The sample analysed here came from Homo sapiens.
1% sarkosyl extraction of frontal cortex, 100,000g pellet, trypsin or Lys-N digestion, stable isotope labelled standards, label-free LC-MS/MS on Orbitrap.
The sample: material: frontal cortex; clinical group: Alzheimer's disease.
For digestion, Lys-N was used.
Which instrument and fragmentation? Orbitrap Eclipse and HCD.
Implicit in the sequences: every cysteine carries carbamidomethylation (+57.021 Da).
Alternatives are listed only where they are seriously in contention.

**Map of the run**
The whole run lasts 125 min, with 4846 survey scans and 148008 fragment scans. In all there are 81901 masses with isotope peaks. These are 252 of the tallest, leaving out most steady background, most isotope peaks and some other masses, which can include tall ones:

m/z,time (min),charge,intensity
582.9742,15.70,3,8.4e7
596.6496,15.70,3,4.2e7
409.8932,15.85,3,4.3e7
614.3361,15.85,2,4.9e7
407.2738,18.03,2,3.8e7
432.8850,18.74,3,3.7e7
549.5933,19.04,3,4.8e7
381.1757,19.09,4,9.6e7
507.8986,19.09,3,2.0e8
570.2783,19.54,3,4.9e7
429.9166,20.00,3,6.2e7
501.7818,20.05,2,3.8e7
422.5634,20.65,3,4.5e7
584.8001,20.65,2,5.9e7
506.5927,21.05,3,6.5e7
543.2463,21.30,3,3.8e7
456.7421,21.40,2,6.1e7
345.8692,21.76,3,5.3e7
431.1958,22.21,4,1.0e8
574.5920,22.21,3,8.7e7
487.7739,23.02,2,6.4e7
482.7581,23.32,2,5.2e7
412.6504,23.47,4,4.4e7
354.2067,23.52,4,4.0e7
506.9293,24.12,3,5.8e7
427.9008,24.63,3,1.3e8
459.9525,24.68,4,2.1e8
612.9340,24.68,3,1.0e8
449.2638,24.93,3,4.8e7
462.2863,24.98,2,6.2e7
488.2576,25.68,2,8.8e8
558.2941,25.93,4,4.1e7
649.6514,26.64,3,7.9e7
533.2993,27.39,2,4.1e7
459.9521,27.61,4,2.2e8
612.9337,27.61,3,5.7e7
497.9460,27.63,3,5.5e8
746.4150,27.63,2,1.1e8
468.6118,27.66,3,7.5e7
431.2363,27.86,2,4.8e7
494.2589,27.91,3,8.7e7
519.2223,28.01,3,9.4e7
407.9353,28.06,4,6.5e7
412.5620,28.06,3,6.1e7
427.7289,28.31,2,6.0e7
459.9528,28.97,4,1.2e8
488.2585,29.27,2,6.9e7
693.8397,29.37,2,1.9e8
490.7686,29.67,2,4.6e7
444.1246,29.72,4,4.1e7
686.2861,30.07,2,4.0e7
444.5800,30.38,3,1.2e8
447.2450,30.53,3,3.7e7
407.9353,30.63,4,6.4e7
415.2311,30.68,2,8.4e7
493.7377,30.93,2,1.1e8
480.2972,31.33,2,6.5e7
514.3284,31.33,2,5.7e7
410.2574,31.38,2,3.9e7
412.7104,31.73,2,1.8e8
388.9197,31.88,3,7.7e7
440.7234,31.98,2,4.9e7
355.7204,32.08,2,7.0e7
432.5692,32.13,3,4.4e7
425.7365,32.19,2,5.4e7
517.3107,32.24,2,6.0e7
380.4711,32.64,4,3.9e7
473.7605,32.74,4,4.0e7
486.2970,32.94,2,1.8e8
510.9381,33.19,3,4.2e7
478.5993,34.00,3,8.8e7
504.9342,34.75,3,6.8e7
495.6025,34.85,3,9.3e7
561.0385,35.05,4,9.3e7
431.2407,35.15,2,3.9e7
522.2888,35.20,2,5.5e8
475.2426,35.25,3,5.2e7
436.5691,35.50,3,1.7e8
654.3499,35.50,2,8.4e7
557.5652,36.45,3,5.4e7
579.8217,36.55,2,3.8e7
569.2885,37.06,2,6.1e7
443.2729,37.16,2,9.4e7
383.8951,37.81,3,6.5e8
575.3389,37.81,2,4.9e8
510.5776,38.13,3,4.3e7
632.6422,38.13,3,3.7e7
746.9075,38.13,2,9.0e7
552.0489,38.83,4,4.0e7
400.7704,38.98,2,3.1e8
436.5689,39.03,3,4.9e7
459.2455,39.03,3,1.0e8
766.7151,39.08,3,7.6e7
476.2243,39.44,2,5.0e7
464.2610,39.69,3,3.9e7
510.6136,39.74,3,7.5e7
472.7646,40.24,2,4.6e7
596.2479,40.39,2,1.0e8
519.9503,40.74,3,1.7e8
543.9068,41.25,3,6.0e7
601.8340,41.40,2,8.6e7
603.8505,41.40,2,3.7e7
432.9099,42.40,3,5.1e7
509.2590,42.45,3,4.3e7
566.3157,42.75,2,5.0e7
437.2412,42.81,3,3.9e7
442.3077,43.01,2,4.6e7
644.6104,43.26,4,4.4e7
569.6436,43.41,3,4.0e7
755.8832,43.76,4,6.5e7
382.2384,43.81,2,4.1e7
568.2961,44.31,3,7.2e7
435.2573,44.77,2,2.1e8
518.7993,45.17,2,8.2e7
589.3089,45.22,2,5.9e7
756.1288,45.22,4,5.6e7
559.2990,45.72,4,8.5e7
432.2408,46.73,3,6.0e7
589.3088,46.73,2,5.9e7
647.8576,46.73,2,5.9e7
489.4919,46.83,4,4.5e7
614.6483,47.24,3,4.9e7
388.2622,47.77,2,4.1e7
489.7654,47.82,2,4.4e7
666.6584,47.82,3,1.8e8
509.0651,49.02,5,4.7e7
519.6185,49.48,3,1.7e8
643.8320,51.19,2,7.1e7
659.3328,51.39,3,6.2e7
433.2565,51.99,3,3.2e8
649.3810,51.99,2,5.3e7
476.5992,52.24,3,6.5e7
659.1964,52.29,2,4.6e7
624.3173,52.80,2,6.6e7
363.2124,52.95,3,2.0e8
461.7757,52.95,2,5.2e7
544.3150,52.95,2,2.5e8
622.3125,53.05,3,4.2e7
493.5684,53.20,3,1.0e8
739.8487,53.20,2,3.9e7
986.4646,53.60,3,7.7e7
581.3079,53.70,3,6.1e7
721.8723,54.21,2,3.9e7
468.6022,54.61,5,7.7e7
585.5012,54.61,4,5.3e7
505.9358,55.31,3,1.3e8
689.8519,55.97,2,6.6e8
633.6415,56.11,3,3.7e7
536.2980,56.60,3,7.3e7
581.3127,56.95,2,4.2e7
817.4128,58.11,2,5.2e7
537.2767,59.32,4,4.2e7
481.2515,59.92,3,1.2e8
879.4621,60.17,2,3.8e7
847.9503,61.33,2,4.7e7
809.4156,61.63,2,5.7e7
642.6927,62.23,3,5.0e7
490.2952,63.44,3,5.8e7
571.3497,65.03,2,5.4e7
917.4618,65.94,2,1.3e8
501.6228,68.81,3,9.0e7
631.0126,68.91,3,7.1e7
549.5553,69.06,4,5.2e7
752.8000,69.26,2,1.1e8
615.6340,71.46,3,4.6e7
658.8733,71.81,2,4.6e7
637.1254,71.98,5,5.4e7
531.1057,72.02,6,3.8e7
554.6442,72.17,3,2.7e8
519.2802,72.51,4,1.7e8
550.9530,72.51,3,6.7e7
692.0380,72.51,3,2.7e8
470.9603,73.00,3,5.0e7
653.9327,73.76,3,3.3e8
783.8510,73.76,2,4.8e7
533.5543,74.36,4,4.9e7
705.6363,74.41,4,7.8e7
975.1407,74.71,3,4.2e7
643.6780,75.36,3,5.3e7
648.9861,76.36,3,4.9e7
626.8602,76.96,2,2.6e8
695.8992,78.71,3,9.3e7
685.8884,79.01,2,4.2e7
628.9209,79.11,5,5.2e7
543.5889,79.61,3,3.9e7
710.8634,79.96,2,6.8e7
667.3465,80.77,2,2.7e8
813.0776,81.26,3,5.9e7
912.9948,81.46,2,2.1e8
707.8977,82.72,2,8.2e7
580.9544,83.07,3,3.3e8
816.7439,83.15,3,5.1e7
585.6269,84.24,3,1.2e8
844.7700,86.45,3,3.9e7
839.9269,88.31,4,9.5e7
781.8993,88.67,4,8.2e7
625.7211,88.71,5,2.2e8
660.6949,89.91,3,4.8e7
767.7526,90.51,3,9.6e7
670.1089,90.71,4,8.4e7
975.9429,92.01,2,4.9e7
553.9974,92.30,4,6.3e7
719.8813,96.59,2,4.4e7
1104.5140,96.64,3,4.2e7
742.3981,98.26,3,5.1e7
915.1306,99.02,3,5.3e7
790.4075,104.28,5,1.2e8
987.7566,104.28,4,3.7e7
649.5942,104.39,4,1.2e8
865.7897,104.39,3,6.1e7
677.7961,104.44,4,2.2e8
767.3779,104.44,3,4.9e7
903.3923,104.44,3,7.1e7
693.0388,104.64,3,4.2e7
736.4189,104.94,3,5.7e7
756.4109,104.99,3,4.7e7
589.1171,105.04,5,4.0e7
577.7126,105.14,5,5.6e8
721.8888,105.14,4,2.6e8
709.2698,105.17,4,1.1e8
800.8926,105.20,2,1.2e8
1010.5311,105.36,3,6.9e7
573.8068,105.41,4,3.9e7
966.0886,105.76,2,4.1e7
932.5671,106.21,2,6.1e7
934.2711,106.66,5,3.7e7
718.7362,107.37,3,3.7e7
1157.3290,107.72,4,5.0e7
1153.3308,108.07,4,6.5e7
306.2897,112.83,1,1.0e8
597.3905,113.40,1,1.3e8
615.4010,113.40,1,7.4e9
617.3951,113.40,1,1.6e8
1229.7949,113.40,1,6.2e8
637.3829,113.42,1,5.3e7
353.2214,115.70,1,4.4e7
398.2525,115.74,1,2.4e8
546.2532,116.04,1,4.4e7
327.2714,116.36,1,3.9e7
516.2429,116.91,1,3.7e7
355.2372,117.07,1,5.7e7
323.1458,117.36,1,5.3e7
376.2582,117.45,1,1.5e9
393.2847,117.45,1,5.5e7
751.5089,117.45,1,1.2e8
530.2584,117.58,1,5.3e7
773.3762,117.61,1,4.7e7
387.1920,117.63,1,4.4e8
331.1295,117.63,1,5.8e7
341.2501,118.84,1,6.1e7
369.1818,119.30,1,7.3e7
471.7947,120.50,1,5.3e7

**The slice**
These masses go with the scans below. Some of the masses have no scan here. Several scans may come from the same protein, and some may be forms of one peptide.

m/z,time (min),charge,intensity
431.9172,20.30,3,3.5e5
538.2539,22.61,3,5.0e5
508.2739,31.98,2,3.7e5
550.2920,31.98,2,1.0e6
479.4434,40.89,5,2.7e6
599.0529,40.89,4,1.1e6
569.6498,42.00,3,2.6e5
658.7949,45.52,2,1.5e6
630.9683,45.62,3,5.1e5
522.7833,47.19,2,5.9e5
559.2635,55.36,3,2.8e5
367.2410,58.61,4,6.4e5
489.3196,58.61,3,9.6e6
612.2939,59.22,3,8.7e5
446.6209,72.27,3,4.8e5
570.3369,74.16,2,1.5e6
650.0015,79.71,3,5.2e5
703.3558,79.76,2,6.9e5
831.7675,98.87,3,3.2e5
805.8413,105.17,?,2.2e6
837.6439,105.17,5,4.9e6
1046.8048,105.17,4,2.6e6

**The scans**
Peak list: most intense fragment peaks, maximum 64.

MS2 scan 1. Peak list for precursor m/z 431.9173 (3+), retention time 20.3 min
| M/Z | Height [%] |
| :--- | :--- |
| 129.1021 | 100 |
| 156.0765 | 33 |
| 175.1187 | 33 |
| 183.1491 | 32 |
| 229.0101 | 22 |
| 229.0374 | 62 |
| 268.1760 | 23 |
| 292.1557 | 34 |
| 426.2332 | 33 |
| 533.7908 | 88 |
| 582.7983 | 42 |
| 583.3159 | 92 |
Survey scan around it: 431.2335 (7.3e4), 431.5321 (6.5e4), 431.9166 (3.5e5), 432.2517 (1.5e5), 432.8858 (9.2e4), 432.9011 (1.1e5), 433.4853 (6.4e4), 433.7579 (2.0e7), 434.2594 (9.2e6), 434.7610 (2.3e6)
Leading candidate: KVQLIEDRHR (fairly high, 90%)
From: Spectrin beta chain, erythrocytic (SPTB, P11277)
Fragment ions:
mz,ion
175.1187,y1
583.3159,y4
292.1557,y4 2+
533.7908,y8 2+

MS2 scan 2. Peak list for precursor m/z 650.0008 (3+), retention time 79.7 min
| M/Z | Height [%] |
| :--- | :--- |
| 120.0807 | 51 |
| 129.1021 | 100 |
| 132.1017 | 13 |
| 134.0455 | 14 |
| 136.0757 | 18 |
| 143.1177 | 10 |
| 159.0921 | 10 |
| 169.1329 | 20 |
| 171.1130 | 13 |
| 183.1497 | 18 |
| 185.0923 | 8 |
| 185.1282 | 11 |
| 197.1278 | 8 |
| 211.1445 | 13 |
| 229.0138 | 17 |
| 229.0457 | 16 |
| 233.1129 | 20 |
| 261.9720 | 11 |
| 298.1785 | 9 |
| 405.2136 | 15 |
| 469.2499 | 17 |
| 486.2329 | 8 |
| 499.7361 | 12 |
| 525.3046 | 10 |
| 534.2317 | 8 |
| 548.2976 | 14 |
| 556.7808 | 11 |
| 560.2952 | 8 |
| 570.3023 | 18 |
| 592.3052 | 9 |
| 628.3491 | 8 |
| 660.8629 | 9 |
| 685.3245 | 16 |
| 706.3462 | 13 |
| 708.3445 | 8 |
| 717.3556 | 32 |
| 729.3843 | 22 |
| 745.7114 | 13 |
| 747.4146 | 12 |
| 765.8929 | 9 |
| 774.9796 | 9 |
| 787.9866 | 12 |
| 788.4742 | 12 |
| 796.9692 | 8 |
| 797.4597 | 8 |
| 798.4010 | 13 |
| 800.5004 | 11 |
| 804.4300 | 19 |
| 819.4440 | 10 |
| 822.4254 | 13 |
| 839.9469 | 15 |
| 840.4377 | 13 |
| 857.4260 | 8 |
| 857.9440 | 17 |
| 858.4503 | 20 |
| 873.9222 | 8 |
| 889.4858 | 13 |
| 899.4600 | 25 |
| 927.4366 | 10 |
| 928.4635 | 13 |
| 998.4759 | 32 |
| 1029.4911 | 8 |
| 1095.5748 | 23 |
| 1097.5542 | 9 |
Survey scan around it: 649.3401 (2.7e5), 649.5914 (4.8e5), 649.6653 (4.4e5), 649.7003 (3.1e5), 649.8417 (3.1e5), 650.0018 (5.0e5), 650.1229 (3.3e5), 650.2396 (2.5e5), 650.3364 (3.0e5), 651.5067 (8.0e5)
Leading candidate: KEFPGFLENQKDPLAVD via the M+1 peak (high, 99%)
From: Protein S100-A10 (S100A10, P60903)
Fragment ions:
mz,ion
134.0455,y1
233.1129,y2
405.2136,b3
819.4440,b7
717.3556,b12 2+
765.8929,b13 2+
822.4254,b14 2+
857.9440,b15 2+
708.3445,b12-H2O 2+
486.2329,int NQKD
120.0807,F immonium
858.4503,b15 2+ M+1

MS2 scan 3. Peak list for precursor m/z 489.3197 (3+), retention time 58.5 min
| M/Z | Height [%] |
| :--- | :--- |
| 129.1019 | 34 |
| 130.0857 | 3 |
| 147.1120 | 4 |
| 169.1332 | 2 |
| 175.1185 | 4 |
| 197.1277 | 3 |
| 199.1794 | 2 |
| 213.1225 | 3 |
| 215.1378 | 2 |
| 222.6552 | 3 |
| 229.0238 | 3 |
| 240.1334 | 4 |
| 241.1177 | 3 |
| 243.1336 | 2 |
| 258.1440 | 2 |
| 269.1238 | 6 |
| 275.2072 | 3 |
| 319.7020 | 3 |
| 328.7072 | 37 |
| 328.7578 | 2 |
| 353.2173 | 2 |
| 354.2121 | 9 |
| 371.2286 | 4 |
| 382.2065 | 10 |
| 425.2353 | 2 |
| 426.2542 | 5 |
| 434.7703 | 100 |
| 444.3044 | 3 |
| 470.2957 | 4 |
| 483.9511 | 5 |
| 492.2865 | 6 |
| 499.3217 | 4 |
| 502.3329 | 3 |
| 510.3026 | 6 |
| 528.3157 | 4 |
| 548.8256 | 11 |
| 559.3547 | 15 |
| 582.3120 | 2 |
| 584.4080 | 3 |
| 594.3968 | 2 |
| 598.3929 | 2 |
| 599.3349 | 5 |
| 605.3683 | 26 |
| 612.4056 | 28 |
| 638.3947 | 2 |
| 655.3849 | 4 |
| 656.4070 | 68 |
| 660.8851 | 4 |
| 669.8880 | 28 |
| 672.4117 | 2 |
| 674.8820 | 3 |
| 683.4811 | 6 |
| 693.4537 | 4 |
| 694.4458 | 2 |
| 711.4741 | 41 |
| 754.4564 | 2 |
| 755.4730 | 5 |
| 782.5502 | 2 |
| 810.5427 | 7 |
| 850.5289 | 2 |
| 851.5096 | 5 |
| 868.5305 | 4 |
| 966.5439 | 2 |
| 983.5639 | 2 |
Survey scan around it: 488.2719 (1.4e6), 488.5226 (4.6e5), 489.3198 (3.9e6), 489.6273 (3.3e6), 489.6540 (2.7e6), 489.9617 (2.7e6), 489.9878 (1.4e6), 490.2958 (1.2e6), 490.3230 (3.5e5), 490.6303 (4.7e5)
Leading candidate: KLGLSLVVPGGGIKK (high, 99%)
From: Gamma-soluble NSF attachment protein (NAPG, Q99747)
Fragment ions:
mz,ion
147.1120,y1
275.2072,y2
502.3329,y5
559.3547,y6
656.4070,y7
328.7072,y7 2+
755.4730,y8
499.3217,b5
612.4056,b6
711.4741,b7
810.5427,b8
129.1019,y1-H2O
130.0857,y1-NH3
594.3968,b6-H2O
694.4458,b7-NH3
584.4080,a6
683.4811,a7
782.5502,a8
269.1238,int PGGG
353.2173,int VVPG
382.2065,int PGGGI
510.3026,int PGGGIK
Looks chimeric with: KEIIDPVLDRIR, 3+, precursor 489.63. Ions: y1 175.1185, b2 258.1440, b3 371.2286, y3 444.3044, b5 599.3349, y5 672.4117, y7 868.5305, y8 983.5639

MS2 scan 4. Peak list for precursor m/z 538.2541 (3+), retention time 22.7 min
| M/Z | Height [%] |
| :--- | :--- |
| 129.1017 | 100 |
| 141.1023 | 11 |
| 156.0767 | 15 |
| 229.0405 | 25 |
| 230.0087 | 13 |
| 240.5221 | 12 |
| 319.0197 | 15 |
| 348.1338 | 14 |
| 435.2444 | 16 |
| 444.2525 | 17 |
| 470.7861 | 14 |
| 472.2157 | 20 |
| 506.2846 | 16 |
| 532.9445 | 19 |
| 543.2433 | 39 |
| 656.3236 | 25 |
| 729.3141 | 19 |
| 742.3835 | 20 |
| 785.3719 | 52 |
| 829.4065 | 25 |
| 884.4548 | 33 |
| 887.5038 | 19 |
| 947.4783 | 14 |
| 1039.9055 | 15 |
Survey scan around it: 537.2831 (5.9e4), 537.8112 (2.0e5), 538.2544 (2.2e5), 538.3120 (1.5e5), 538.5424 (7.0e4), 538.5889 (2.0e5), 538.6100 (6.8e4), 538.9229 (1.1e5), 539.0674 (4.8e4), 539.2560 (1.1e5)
Leading candidate: KDGGNQEVEIARCH (fairly high, 90%)
From: cAMP-dependent protein kinase type II-alpha regulatory subunit (PRKAR2A, P13861)
Fragment ions:
mz,ion
156.0767,y1
543.2433,y4
656.3236,y5
785.3719,y6
472.2157,b5
729.3141,b7

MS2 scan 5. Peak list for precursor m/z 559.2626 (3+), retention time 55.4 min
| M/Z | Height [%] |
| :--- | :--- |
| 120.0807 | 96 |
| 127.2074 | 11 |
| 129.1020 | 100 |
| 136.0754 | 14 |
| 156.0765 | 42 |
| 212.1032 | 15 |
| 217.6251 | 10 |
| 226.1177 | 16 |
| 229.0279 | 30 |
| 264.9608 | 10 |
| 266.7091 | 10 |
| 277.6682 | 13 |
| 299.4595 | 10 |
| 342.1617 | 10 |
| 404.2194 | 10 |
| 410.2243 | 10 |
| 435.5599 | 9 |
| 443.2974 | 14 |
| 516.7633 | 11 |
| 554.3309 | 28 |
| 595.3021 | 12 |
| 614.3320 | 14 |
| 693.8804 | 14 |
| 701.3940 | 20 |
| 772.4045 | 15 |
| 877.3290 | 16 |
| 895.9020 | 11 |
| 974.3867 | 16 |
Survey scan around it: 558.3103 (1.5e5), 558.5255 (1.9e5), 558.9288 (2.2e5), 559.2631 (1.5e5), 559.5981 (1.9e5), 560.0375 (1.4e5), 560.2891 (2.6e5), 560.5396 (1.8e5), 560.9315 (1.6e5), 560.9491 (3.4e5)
Leading candidate: KLSPQFPNEEDSFH via the M+1 peak (fairly high, 90%)
From: Translation initiation factor eIF2B subunit beta (EIF2B2, P49770)
Fragment ions:
mz,ion
156.0765,y1
877.3290,y7
974.3867,y8
554.3309,b5
277.6682,b5 2+
701.3940,b6
120.0807,F immonium

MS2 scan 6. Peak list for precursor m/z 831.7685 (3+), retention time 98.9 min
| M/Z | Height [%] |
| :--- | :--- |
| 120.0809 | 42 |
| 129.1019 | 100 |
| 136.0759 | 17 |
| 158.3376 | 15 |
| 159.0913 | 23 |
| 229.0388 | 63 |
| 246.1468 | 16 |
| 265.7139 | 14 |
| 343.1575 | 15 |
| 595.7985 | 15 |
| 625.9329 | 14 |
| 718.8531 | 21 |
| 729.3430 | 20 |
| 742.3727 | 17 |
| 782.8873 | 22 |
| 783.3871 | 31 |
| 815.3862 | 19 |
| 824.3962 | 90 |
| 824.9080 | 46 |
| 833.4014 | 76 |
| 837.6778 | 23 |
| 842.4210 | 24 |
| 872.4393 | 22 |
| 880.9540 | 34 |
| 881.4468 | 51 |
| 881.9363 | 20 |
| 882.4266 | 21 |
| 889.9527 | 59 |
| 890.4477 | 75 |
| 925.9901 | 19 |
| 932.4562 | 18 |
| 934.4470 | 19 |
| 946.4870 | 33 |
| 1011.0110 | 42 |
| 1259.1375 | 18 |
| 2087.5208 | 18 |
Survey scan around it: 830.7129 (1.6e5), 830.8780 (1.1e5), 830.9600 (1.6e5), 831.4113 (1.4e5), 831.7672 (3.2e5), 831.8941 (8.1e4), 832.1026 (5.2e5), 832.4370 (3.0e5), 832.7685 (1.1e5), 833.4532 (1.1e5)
Leading candidate: KEENVEIHQTLDQTLLELNNL (fairly high, 90%)
From: Isoform 2 of Tropomyosin beta chain (TPM2, P07951-2) (or a close relative)
Fragment ions:
mz,ion
246.1468,y2
729.3430,b6
842.4210,b7
718.8531,b12 2+
782.8873,b13 2+
833.4014,b14 2+
889.9527,b15 2+
946.4870,b16 2+
1011.0110,b17 2+
343.1575,y3-NH3
595.7985,b10-H2O 2+
824.3962,b14-H2O 2+
824.9080,b14-NH3 2+
880.9540,b15-H2O 2+
881.4468,b15-NH3 2+
783.3871,b13 2+ M+1
890.4477,b15 2+ M+1

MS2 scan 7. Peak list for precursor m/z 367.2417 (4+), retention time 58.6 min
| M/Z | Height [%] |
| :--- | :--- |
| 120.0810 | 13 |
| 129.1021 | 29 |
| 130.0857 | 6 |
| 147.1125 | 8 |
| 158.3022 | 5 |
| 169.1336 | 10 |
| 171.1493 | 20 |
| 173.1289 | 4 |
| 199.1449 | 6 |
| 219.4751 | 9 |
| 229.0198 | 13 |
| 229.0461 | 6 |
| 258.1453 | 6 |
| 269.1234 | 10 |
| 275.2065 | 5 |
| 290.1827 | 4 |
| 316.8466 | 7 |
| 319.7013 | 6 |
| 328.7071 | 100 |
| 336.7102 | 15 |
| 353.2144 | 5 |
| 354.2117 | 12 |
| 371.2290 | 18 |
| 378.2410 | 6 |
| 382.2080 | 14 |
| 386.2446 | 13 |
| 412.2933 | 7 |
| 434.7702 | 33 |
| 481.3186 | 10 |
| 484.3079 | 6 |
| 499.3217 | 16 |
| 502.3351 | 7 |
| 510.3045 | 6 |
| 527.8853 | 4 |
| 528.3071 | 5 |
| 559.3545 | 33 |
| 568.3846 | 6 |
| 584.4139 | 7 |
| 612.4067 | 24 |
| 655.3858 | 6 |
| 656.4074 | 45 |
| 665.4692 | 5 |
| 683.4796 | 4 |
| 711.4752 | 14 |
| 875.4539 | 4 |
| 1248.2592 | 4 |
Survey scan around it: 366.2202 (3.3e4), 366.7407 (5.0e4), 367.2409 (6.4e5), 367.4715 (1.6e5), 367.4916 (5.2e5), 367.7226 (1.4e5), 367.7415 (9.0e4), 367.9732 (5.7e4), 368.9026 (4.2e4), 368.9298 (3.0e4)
The same neutral mass as scan 3, in a different charge state and at about the same time. Shared peaks include scan 3's b6, b7, y1, y2, y5, y6, y7 and y7 2+.
Leading candidate: KLGLSLVVPGGGIKK (high, 99%)
From: Gamma-soluble NSF attachment protein (NAPG, Q99747)
Fragment ions:
mz,ion
147.1125,y1
275.2065,y2
502.3351,y5
559.3545,y6
656.4074,y7
328.7071,y7 2+
219.4751,y7 3+
378.2410,y8 2+
412.2933,b4
499.3217,b5
612.4067,b6
711.4752,b7
129.1021,y1-H2O
130.0857,y1-NH3
584.4139,a6
683.4796,a7
171.1493,int VV-CO
199.1449,int VV
258.1453,int GLS
269.1234,int PGGG
371.2290,int LGLS
382.2080,int PGGGI
510.3045,int PGGGIK

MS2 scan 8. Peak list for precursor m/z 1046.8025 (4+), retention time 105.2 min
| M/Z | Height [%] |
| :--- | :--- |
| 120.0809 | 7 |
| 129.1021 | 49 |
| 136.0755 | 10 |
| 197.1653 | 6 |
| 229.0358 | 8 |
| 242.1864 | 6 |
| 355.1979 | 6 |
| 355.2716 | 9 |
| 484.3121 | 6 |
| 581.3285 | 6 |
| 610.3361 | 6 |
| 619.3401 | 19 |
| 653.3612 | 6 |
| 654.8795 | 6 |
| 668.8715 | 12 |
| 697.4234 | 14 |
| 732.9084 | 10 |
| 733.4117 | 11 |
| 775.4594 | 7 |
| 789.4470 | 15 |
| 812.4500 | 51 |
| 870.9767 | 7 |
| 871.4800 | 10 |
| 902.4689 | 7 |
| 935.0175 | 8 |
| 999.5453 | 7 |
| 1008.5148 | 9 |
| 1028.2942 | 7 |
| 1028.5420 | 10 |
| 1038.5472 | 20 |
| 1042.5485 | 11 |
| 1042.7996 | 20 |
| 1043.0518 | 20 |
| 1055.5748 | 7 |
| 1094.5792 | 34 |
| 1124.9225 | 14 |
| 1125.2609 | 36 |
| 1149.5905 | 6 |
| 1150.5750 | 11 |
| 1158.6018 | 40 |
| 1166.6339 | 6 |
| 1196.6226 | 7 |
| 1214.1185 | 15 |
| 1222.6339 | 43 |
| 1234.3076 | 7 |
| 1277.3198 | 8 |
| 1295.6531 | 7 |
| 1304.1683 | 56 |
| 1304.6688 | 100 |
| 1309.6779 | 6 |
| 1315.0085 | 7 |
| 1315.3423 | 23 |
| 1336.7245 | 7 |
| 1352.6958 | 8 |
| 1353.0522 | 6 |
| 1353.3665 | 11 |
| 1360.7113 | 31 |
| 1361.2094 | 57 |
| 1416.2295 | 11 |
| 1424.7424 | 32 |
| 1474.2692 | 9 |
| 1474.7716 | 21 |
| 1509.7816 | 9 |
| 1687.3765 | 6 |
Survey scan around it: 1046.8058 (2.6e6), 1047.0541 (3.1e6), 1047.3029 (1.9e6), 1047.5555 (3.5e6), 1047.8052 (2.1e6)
Leading candidate: KLIENVDPEKAVQLYQQTANVFENEERLRQAVELLG (fairly high, 90%)
From: Gamma-soluble NSF attachment protein (NAPG, Q99747)
Fragment ions:
mz,ion
1008.5148,y17 2+
1094.5792,y19 2+
1158.6018,y20 2+
1222.6339,y21 2+
1304.1683,y22 2+
1360.7113,y23 2+
1424.7424,y24 2+
1474.2692,y25 2+
1509.7816,y26 2+
1124.9225,y29 3+
1234.3076,y32 3+
1277.3198,y33 3+
1315.0085,y34 3+
1352.6958,y35 3+
242.1864,b2
355.2716,b3
484.3121,b4
697.4234,b6
812.4500,b7
1038.5472,b9
1166.6339,b10
619.3401,b11 2+
1336.7245,b12
668.8715,b12 2+
732.9084,b13 2+
789.4470,b14 2+
870.9767,b15 2+
935.0175,b16 2+
1149.5905,y20-H2O 2+
1214.1185,y21-NH3 2+
1295.6531,y22-NH3 2+
1416.2295,y24-NH3 2+
581.3285,b5-NH3
610.3361,b11-H2O 2+
1042.5485,prec-NH3 4+
355.1979,int PEK
653.3612,int PEKAVQ
120.0809,F immonium
136.0755,Y immonium
733.4117,b13 2+ M+1
871.4800,b15 2+ M+1
1042.7996,prec-NH3 4+ M+1
1043.0518,prec-NH3 4+ M+2
1125.2609,y29 3+ M+1
1304.6688,y22 2+ M+1
1315.3423,y34 3+ M+1
1361.2094,y23 2+ M+1
1474.7716,y25 2+ M+1

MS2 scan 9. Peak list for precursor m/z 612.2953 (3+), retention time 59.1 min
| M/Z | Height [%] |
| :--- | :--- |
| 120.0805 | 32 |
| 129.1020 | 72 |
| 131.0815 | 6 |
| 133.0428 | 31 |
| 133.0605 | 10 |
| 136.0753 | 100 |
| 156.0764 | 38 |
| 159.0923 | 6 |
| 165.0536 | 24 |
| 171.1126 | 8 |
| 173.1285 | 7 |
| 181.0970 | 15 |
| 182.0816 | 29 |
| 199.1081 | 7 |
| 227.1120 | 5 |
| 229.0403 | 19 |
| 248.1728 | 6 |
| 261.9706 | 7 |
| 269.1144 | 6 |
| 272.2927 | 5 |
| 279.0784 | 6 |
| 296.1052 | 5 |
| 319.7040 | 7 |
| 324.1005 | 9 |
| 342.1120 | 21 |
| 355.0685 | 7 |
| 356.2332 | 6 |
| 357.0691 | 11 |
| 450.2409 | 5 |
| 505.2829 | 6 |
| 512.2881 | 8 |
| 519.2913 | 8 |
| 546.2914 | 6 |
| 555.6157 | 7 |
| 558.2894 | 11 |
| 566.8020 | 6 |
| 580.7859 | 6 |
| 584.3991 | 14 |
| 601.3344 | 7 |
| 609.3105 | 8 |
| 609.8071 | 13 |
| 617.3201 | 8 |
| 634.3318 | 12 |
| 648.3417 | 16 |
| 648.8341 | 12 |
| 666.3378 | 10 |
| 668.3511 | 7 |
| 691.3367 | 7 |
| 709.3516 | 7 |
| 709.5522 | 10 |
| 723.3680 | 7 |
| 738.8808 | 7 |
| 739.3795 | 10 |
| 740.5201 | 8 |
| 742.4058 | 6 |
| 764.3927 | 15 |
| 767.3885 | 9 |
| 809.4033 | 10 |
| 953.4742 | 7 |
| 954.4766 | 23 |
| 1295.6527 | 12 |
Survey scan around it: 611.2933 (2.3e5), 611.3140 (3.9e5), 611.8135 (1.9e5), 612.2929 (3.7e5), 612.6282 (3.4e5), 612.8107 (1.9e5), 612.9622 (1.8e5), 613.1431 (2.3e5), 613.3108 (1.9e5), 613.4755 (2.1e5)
Leading candidate: KNIYKEIENYPTCY (fairly high, 90%)
From: Gamma-soluble NSF attachment protein (NAPG, Q99747)
Fragment ions:
mz,ion
182.0816,y1
342.1120,y2
356.2332,b3
519.2913,b4
566.8020,b9 2+
1295.6527,b10
648.3417,b10 2+
324.1005,y2-H2O
558.2894,b9-NH3 2+
738.8808,b12-NH3 2+
133.0428,C(cam) immonium
136.0753,Y immonium
739.3795,b12-NH3 2+ M+1

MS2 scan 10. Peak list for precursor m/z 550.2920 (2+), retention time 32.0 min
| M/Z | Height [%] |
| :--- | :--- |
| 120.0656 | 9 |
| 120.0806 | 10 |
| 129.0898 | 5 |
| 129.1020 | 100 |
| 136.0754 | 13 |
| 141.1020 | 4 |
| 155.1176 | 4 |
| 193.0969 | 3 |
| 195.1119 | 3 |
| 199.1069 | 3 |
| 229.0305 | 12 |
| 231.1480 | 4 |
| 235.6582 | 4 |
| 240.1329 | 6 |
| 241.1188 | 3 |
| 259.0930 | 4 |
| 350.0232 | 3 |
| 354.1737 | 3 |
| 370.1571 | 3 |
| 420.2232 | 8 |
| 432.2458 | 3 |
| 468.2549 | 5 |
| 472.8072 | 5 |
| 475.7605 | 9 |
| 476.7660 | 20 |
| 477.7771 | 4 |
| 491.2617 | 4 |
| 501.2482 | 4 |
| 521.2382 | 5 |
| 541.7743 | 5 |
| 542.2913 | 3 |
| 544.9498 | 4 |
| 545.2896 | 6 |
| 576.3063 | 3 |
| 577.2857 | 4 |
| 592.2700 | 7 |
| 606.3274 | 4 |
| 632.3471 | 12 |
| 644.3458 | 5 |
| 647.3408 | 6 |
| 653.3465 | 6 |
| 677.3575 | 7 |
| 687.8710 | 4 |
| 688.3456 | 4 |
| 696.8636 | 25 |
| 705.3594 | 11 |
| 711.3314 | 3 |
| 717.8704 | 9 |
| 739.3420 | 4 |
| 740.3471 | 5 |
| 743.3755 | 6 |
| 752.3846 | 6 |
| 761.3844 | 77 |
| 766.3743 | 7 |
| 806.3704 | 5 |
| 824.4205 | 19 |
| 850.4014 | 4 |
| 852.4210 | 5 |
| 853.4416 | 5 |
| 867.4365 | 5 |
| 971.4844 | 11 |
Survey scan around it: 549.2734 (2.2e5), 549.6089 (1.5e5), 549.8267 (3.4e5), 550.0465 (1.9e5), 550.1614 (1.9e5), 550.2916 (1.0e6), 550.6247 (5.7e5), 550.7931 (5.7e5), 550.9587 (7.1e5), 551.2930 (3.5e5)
Leading candidate: KFAGDKGYLT (fairly high, 95%)
From: Protein S100-A10 (S100A10, P60903)
Fragment ions:
mz,ion
120.0656,y1
824.4205,y8
971.4844,y9
867.4365,b8
501.2482,b5-H2O
541.7743,prec-NH3 2+
120.0806,F immonium
136.0754,Y immonium

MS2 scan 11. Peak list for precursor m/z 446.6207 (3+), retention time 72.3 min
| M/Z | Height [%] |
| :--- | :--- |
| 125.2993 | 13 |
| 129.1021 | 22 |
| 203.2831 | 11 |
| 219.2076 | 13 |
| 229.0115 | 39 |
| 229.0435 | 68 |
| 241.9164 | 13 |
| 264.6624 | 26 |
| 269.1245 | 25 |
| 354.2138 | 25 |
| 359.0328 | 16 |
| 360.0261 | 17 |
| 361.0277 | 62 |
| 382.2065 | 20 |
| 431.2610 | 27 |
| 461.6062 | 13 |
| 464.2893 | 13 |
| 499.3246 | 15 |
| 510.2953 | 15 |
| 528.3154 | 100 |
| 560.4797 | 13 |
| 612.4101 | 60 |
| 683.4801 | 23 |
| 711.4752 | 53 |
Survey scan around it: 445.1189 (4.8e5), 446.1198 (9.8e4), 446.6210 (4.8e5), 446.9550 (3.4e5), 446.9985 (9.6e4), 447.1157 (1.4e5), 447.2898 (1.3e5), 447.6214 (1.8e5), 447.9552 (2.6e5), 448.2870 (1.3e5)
Against scan 3, the neutral mass is about 128.10 Da lighter. The peaks in common include that scan's b5, b6 and b7. Shifted by that mass, divided by the ion's charge: that scan's y6 to 431.2610 (y5 here), y7 to 528.3154 (y6 here), y7 2+ to 264.6624 (y6 2+ here).
Leading candidate: KLGLSLVVPGGGIK (fairly high, 90%)
From: Gamma-soluble NSF attachment protein (NAPG, Q99747)
Fragment ions:
mz,ion
431.2610,y5
528.3154,y6
264.6624,y6 2+
499.3246,b5
612.4101,b6
711.4752,b7
129.1021,y1-H2O
683.4801,a7
269.1245,int PGGG
382.2065,int PGGGI

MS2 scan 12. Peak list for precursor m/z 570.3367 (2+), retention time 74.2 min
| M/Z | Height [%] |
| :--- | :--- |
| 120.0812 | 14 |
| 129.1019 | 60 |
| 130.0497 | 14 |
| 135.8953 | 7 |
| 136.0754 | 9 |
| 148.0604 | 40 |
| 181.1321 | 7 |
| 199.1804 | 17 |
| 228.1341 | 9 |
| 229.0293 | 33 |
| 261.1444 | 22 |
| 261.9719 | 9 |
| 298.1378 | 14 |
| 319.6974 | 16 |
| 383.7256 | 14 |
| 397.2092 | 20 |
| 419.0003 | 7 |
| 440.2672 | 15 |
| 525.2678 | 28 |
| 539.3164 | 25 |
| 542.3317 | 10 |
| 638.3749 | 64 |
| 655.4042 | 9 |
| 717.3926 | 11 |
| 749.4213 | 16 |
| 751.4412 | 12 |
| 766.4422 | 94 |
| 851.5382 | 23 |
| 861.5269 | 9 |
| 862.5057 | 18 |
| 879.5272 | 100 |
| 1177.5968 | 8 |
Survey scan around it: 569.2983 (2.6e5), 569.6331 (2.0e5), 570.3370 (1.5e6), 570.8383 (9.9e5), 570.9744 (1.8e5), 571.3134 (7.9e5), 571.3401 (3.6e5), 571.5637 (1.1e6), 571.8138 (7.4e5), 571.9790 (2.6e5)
Leading candidate: KLPEAVQLIE (high, 99%)
From: Gamma-soluble NSF attachment protein (NAPG, Q99747)
Fragment ions:
mz,ion
148.0604,y1
261.1444,y2
539.3164,b5
319.6974,b6 2+
766.4422,b7
383.7256,b7 2+
879.5272,b8
440.2672,b8 2+
130.0497,y1-H2O
749.4213,b7-NH3
861.5269,b8-H2O
862.5057,b8-NH3
851.5382,a8
228.1341,int VQ
298.1378,int PEA
397.2092,int PEAV
525.2678,int PEAVQ

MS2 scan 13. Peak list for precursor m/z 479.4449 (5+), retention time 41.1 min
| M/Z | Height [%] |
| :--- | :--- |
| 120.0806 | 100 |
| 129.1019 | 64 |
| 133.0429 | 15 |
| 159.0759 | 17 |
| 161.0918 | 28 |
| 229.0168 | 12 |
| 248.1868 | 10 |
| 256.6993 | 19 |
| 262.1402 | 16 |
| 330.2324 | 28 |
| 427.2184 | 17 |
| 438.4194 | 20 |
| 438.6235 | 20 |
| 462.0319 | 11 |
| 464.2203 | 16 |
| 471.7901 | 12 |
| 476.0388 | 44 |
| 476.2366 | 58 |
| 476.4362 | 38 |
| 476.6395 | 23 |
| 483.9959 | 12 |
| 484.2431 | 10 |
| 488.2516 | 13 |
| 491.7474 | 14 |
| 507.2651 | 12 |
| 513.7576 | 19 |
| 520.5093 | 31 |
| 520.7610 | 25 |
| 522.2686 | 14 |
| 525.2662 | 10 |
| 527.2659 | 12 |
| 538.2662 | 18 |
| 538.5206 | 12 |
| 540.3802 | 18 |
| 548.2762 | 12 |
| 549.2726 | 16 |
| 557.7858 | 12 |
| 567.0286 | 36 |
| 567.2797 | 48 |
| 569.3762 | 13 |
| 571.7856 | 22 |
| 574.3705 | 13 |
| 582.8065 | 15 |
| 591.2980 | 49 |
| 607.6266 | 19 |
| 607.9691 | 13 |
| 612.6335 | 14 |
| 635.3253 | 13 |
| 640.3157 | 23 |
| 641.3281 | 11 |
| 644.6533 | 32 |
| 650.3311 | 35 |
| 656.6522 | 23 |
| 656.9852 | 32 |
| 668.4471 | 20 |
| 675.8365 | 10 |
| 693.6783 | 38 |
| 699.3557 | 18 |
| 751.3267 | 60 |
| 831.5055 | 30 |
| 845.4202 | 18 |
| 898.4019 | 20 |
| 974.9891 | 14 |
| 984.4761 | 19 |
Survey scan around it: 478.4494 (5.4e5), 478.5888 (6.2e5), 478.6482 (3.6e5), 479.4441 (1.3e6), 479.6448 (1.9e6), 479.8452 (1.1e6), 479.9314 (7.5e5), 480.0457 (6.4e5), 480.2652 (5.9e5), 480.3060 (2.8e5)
Leading candidate: KDACLREAVAHENNRALFHAA (fairly high, 90%)
From: Gamma-soluble NSF attachment protein (NAPG, Q99747)
Fragment ions:
mz,ion
161.0918,y2
507.2651,y9 2+
571.7856,y10 2+
640.3157,y11 2+
427.2184,y11 3+
675.8365,y12 2+
693.6783,y18 3+
522.2686,b9 2+
557.7858,b10 2+
612.6335,b16 3+
974.9891,b17 2+
650.3311,b17 3+
699.3557,b18 3+
464.2203,b8-NH3 2+
513.7576,b9-NH3 2+
549.2726,b10-NH3 2+
476.0388,prec-NH3 5+
120.0806,F immonium
133.0429,C(cam) immonium
476.2366,prec-NH3 5+ M+1
476.4362,prec-NH3 5+ M+2
476.6395,prec-NH3 5+ M+3

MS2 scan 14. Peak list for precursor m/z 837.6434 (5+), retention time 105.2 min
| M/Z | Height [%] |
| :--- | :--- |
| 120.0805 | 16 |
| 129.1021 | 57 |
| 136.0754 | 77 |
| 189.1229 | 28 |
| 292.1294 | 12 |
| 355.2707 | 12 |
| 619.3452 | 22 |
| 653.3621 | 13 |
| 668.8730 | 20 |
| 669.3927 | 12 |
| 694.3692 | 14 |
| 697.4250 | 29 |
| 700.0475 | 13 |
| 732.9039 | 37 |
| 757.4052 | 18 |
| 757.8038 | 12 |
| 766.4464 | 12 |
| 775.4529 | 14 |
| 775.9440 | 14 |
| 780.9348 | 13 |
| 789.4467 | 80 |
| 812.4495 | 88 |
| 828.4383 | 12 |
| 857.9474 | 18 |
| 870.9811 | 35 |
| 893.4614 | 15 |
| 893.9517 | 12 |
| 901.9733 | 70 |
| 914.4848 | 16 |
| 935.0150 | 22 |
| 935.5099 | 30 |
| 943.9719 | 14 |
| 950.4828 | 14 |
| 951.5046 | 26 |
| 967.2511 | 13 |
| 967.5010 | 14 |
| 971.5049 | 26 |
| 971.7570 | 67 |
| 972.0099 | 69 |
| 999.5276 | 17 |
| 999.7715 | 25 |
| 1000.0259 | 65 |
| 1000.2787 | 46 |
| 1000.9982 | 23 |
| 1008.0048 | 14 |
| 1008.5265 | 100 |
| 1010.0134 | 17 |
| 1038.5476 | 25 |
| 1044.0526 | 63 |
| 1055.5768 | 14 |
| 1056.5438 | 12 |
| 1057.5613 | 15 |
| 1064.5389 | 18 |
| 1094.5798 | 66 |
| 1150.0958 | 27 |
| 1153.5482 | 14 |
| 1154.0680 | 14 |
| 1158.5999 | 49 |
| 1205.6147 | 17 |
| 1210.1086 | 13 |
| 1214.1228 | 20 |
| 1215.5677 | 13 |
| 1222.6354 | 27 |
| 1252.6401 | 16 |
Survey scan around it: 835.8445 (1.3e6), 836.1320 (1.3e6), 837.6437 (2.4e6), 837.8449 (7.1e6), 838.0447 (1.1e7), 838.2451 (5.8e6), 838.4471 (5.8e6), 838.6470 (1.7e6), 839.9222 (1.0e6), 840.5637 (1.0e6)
Same neutral mass as scan 8, at another charge and at about the same time. Shared peaks include that scan's b13 2+, b14 2+, b15 2+, b16 2+, y17 2+, y19 2+, y20 2+ and y21 2+.
Leading candidate: KLIENVDPEKAVQLYQQTANVFENEERLRQAVELLG (fairly high, 90%)
From: Gamma-soluble NSF attachment protein (NAPG, Q99747)
Fragment ions:
mz,ion
189.1229,y2
828.4383,y14 2+
901.9733,y15 2+
951.5046,y16 2+
1008.5265,y17 2+
1044.0526,y18 2+
1094.5798,y19 2+
1158.5999,y20 2+
1222.6354,y21 2+
355.2707,b3
697.4250,b6
812.4495,b7
1038.5476,b9
619.3452,b11 2+
668.8730,b12 2+
732.9039,b13 2+
789.4467,b14 2+
870.9811,b15 2+
935.0150,b16 2+
700.0475,b18 3+
893.4614,y15-NH3 2+
999.5276,y17-H2O 2+
1000.0259,y17-NH3 2+
1150.0958,y20-NH3 2+
1214.1228,y21-NH3 2+
780.9348,b14-NH3 2+
292.1294,int YQ
653.3621,int PEKAVQ
120.0805,F immonium
136.0754,Y immonium
935.5099,b16 2+ M+1

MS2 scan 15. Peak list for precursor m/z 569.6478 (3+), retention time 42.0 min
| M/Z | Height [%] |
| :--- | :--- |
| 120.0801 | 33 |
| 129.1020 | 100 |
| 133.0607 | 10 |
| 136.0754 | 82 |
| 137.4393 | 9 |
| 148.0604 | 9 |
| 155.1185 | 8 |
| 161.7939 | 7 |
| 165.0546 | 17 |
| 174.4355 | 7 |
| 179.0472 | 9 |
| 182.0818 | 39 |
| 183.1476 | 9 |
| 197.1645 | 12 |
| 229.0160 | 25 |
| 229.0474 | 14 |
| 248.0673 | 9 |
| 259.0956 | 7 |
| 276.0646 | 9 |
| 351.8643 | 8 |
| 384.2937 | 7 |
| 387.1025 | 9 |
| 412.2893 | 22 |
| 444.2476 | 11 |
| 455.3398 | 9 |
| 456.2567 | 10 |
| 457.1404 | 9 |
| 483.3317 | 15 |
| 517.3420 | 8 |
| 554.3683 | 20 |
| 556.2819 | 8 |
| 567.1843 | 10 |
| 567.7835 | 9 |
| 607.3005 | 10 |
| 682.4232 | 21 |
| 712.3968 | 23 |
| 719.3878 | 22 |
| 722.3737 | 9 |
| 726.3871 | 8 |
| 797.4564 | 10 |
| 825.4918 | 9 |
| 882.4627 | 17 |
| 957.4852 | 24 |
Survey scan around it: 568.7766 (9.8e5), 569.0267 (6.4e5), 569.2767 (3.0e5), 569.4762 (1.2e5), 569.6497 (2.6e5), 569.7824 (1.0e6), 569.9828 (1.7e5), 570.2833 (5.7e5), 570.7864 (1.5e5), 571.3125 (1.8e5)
Leading candidate: KLVAEGNLYSDKIKE (fairly high, 90%)
From: Spectrin beta chain, erythrocytic (SPTB, P11277)
Fragment ions:
mz,ion
148.0604,y1
517.3420,y4
719.3878,y6
882.4627,y7
412.2893,b4
712.3968,b7
825.4918,b8
384.2937,a4
444.2476,int SDKI
136.0754,Y immonium

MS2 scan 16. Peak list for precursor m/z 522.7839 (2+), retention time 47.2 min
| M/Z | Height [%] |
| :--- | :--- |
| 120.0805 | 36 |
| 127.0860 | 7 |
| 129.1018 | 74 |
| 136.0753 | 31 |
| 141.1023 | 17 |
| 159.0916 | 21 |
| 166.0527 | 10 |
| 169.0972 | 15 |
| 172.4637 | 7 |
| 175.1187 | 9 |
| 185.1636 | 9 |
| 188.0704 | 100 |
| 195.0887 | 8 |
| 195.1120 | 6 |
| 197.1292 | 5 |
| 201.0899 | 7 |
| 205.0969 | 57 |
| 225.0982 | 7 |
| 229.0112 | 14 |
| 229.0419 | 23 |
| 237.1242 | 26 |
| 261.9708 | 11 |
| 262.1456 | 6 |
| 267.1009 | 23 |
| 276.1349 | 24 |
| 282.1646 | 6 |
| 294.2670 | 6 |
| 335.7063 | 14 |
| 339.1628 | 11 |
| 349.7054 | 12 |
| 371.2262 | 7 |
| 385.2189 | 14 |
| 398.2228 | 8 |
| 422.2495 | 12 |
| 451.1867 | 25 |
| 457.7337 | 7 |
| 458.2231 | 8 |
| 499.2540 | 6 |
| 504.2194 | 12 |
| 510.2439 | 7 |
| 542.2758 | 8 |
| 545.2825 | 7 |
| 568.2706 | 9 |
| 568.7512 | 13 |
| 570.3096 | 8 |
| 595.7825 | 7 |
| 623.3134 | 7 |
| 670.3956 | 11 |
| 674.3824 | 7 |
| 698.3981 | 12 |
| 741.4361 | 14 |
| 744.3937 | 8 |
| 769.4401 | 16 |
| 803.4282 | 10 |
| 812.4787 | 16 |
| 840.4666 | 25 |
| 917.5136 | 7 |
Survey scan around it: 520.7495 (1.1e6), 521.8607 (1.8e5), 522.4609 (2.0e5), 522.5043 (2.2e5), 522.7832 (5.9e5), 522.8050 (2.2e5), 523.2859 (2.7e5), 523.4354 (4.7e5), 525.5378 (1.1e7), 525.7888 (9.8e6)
Leading candidate: KVGHLYAAW (high, 99%)
From: Hyaluronan and proteoglycan link protein 2 (HAPLN2, Q9GZV7)
Fragment ions:
mz,ion
205.0969,y1
276.1349,y2
510.2439,y4
623.3134,y5
422.2495,b4
698.3981,b6
349.7054,b6 2+
769.4401,b7
385.2189,b7 2+
840.4666,b8
741.4361,a7
812.4787,a8
136.0753,Y immonium
159.0916,W immonium

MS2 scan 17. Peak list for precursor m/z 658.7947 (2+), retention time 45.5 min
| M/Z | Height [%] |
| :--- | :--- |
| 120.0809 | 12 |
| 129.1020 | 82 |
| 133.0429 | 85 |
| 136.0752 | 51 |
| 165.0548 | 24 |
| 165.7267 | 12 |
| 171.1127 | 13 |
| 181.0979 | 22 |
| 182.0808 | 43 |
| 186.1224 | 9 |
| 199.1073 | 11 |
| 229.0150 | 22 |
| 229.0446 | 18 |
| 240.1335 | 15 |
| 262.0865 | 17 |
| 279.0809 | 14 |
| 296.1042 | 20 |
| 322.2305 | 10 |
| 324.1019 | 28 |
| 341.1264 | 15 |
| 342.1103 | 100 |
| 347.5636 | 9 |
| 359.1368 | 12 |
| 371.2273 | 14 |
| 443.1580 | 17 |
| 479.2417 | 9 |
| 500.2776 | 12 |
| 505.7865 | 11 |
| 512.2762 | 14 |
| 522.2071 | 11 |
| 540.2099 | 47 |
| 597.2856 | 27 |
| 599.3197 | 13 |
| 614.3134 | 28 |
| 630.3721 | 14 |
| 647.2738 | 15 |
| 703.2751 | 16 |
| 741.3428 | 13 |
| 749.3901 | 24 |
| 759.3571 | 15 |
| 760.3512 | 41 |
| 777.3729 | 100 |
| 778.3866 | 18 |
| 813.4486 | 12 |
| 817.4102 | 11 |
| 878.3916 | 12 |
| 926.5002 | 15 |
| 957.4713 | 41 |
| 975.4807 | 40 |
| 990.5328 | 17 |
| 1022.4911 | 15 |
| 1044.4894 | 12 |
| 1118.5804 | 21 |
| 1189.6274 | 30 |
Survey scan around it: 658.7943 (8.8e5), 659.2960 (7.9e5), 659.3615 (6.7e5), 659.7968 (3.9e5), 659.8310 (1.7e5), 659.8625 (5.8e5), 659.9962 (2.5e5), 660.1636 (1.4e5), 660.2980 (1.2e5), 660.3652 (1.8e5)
Against scan 9, the neutral mass is about 518.29 Da lighter. Shared peaks include scan 9's y1 and y2. Moved by the same mass: that scan's b10 to 777.3729 (b6 here).
Leading candidate: KEIENYPTCY (high, 99%)
From: Gamma-soluble NSF attachment protein (NAPG, Q99747)
Fragment ions:
mz,ion
182.0808,y1
342.1103,y2
443.1580,y3
540.2099,y4
703.2751,y5
371.2273,b3
614.3134,b5
777.3729,b6
975.4807,b8
324.1019,y2-H2O
240.1335,b2-H2O
597.2856,b5-NH3
759.3571,b6-H2O
760.3512,b6-NH3
957.4713,b8-H2O
479.2417,b8-H2O 2+
171.1127,int PT-CO
181.0979,int PT-H2O
199.1073,int PT
262.0865,int TC
341.1264,int PTC-H2O
359.1368,int PTC
133.0429,C(cam) immonium
136.0752,Y immonium

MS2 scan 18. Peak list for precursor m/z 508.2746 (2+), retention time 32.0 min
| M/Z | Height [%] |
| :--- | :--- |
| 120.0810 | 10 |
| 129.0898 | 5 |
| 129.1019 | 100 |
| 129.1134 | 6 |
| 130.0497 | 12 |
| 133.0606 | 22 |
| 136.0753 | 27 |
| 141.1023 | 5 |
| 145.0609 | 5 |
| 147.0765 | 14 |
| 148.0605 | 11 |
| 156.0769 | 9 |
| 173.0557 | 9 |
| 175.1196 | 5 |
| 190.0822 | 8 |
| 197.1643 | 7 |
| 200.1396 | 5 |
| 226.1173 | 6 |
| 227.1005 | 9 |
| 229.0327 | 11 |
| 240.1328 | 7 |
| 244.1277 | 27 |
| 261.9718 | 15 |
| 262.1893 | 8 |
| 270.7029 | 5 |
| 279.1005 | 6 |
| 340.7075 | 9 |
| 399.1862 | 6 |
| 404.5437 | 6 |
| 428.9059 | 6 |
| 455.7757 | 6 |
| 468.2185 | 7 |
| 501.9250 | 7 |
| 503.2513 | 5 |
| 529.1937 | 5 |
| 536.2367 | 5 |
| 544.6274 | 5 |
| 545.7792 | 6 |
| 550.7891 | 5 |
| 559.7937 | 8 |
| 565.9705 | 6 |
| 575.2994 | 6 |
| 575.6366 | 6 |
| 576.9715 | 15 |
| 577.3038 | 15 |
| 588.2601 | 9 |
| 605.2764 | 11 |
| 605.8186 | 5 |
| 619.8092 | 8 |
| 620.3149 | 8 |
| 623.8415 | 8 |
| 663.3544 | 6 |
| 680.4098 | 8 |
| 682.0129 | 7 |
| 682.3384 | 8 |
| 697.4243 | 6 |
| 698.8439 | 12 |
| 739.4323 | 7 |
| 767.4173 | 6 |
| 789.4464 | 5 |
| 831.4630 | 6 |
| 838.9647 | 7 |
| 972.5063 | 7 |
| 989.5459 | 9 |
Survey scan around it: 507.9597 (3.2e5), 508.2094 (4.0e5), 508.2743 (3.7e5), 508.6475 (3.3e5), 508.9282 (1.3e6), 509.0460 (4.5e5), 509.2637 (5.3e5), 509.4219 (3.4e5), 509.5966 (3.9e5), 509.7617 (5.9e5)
Leading candidate: KVLSPVDSGN (medium, 80%); else something unlisted (very low, 20%)
From: Spectrin beta chain, erythrocytic (SPTB, P11277), if the peptide is right
Fragment ions:
mz,ion
133.0606,y1
190.0822,y2
588.2601,y6
739.4323,b7
173.0557,y2-NH3

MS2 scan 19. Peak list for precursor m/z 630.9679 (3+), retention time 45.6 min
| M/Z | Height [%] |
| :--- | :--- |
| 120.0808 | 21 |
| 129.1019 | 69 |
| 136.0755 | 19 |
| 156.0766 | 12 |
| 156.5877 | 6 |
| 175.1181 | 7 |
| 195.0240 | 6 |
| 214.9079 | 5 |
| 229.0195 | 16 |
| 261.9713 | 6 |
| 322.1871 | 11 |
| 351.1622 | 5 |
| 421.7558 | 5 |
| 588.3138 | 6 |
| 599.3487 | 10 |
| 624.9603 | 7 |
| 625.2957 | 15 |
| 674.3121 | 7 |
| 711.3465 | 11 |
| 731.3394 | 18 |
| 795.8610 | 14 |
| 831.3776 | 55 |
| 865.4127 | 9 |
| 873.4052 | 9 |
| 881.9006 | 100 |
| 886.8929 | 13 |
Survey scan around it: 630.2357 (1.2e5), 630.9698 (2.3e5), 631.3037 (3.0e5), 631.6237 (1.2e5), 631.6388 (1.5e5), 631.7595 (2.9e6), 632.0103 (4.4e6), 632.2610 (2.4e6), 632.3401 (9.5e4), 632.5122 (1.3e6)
Leading candidate: KTAENFRQFCTGEFR (high, 99%)
From: Peptidyl-prolyl cis-trans isomerase H (PPIH, O43447)
Fragment ions:
mz,ion
175.1181,y1
322.1871,y2
674.3121,y10 2+
731.3394,y11 2+
795.8610,y12 2+
831.3776,y13 2+
881.9006,y14 2+
624.9603,prec-H2O 3+
625.2957,prec-NH3 3+
120.0808,F immonium

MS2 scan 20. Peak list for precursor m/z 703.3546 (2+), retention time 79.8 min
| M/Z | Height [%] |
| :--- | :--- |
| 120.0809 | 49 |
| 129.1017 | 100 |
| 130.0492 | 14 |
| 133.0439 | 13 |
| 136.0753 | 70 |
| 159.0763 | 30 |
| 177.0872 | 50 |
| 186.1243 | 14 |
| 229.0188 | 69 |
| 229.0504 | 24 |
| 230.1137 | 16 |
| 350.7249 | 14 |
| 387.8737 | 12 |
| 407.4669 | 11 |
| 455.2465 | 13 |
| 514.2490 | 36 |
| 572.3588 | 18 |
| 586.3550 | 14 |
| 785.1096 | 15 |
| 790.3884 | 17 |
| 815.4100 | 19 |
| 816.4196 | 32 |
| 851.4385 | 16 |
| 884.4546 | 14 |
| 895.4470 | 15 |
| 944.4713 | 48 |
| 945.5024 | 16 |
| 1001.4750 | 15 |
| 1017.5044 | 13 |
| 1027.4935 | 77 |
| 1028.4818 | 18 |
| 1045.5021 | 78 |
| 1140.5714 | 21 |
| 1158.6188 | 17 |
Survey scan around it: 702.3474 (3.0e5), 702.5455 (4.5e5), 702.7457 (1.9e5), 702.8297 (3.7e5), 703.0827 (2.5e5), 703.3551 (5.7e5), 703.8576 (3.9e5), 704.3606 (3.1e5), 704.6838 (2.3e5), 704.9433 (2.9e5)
Leading candidate: KTIDDLEETLASA (fairly high, 90%)
From: Isoform 2 of Tropomyosin beta chain (TPM2, P07951-2) (or a close relative)
Fragment ions:
mz,ion
177.0872,y2
815.4100,b7
944.4713,b8
1045.5021,b9
159.0763,y2-H2O
230.1137,y3-H2O
1027.4935,b9-H2O
1028.4818,b9-NH3
514.2490,b9-H2O 2+
1140.5714,b10-H2O
1017.5044,a9

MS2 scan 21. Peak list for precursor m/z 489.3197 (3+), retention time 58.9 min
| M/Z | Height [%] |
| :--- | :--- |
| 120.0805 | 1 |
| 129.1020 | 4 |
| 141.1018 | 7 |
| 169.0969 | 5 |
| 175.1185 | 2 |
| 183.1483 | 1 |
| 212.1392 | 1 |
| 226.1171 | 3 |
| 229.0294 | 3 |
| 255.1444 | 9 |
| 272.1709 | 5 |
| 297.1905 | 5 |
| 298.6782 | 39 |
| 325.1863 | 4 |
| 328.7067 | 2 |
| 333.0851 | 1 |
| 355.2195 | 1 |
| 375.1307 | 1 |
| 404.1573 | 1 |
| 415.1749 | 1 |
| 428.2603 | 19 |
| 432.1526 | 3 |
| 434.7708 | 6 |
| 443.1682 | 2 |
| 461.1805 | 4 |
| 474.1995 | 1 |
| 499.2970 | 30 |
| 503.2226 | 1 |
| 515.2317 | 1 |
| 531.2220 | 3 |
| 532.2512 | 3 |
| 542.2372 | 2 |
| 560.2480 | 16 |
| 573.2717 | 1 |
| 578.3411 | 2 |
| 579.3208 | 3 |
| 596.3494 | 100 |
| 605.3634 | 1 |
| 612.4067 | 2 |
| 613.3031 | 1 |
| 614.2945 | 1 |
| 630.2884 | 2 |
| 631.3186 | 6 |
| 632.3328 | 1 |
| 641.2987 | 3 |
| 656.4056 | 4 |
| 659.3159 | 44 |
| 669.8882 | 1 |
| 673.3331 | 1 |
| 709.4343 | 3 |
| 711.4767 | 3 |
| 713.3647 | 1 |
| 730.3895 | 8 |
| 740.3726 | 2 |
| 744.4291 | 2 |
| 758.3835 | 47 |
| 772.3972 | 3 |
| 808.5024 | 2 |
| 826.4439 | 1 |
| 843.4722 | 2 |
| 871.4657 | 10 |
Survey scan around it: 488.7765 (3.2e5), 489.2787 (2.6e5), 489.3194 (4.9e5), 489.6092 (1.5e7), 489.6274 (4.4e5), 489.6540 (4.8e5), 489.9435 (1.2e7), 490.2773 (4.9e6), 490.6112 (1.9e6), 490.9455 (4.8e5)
The same precursor as scan 3 and at about the same time. Shared peaks include that scan's b6, b7, y7 and y7 2+.
Leading candidate: KLGLSLVVPGGGIKK (low, 60%); else something unlisted (low, 40%)
From: Gamma-soluble NSF attachment protein (NAPG, Q99747), if the peptide is right
Fragment ions:
mz,ion
656.4056,y7
328.7067,y7 2+
612.4067,b6
711.4767,b7
129.1020,y1-H2O
141.1018,b3-H2O 2+
Looks chimeric with: KGCDVVVIPAGVPR, 3+, precursor 489.61. Ions: y1 175.1185, y2 272.1709, y4 428.2603, b4 461.1805, y5 499.2970, b5 560.2480, y6 596.3494, b6 659.3159, y7 709.4343, b7 758.3835, y8 808.5024, b8 871.4657

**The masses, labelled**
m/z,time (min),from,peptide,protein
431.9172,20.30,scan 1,KVQLIEDRHR,SPTB
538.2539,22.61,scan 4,KDGGNQEVEIARCH,PRKAR2A
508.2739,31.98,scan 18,KVLSPVDSGN (uncertain),"SPTB, if the peptide is right"
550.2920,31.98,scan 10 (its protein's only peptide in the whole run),KFAGDKGYLT,S100A10 (rests on one peptide)
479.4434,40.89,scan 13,KDACLREAVAHENNRALFHAA,NAPG
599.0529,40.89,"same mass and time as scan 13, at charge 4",KDACLREAVAHENNRALFHAA,NAPG
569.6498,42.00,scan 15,KLVAEGNLYSDKIKE,SPTB
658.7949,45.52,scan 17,KEIENYPTCY,NAPG
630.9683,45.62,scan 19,KTAENFRQFCTGEFR,PPIH
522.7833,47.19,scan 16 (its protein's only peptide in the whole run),KVGHLYAAW,HAPLN2 (rests on one peptide)
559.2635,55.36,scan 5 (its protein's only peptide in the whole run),KLSPQFPNEEDSFH via the M+1 peak,EIF2B2 (rests on one peptide)
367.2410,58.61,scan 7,KLGLSLVVPGGGIKK,NAPG
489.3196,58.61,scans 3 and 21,KLGLSLVVPGGGIKK,NAPG
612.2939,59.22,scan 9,KNIYKEIENYPTCY,NAPG
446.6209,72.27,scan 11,KLGLSLVVPGGGIK,NAPG
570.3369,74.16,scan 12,KLPEAVQLIE,NAPG
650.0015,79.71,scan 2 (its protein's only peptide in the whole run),KEFPGFLENQKDPLAVD via the M+1 peak,S100A10 (rests on one peptide)
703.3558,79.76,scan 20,KTIDDLEETLASA,TPM2 (or a close relative)
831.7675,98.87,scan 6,KEENVEIHQTLDQTLLELNNL,TPM2 (or a close relative)
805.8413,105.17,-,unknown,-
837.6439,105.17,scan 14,KLIENVDPEKAVQLYQQTANVFENEERLRQAVELLG,NAPG
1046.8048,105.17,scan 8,KLIENVDPEKAVQLYQQTANVFENEERLRQAVELLG,NAPG

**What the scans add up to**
- Scans 1 and 15: 2 peptides of Spectrin beta chain, erythrocytic (SPTB, P11277). These scans cover residues 1233-1257 of its 2137 residues. Scan 18 may belong here too.
- Scans 2 and 10: 2 peptides of Protein S100-A10 (S100A10, P60903). These scans cover residues 18-27 and 37-53 of its 97 residues.
- Scans 3, 7, 8, 9, 11, 12, 13, 14 and 17: 7 peptides of Gamma-soluble NSF attachment protein (NAPG, Q99747). These scans cover residues 55-75, 90-99, 123-158, 181-194 and 268-282 of its 312 residues. Scan 21 may belong here too.
- Scans 6 and 20: 2 peptides of Isoform 2 of Tropomyosin beta chain (TPM2, P07951-2). These scans cover residues 251-284 of its 284 residues. Each could also come from a close relative.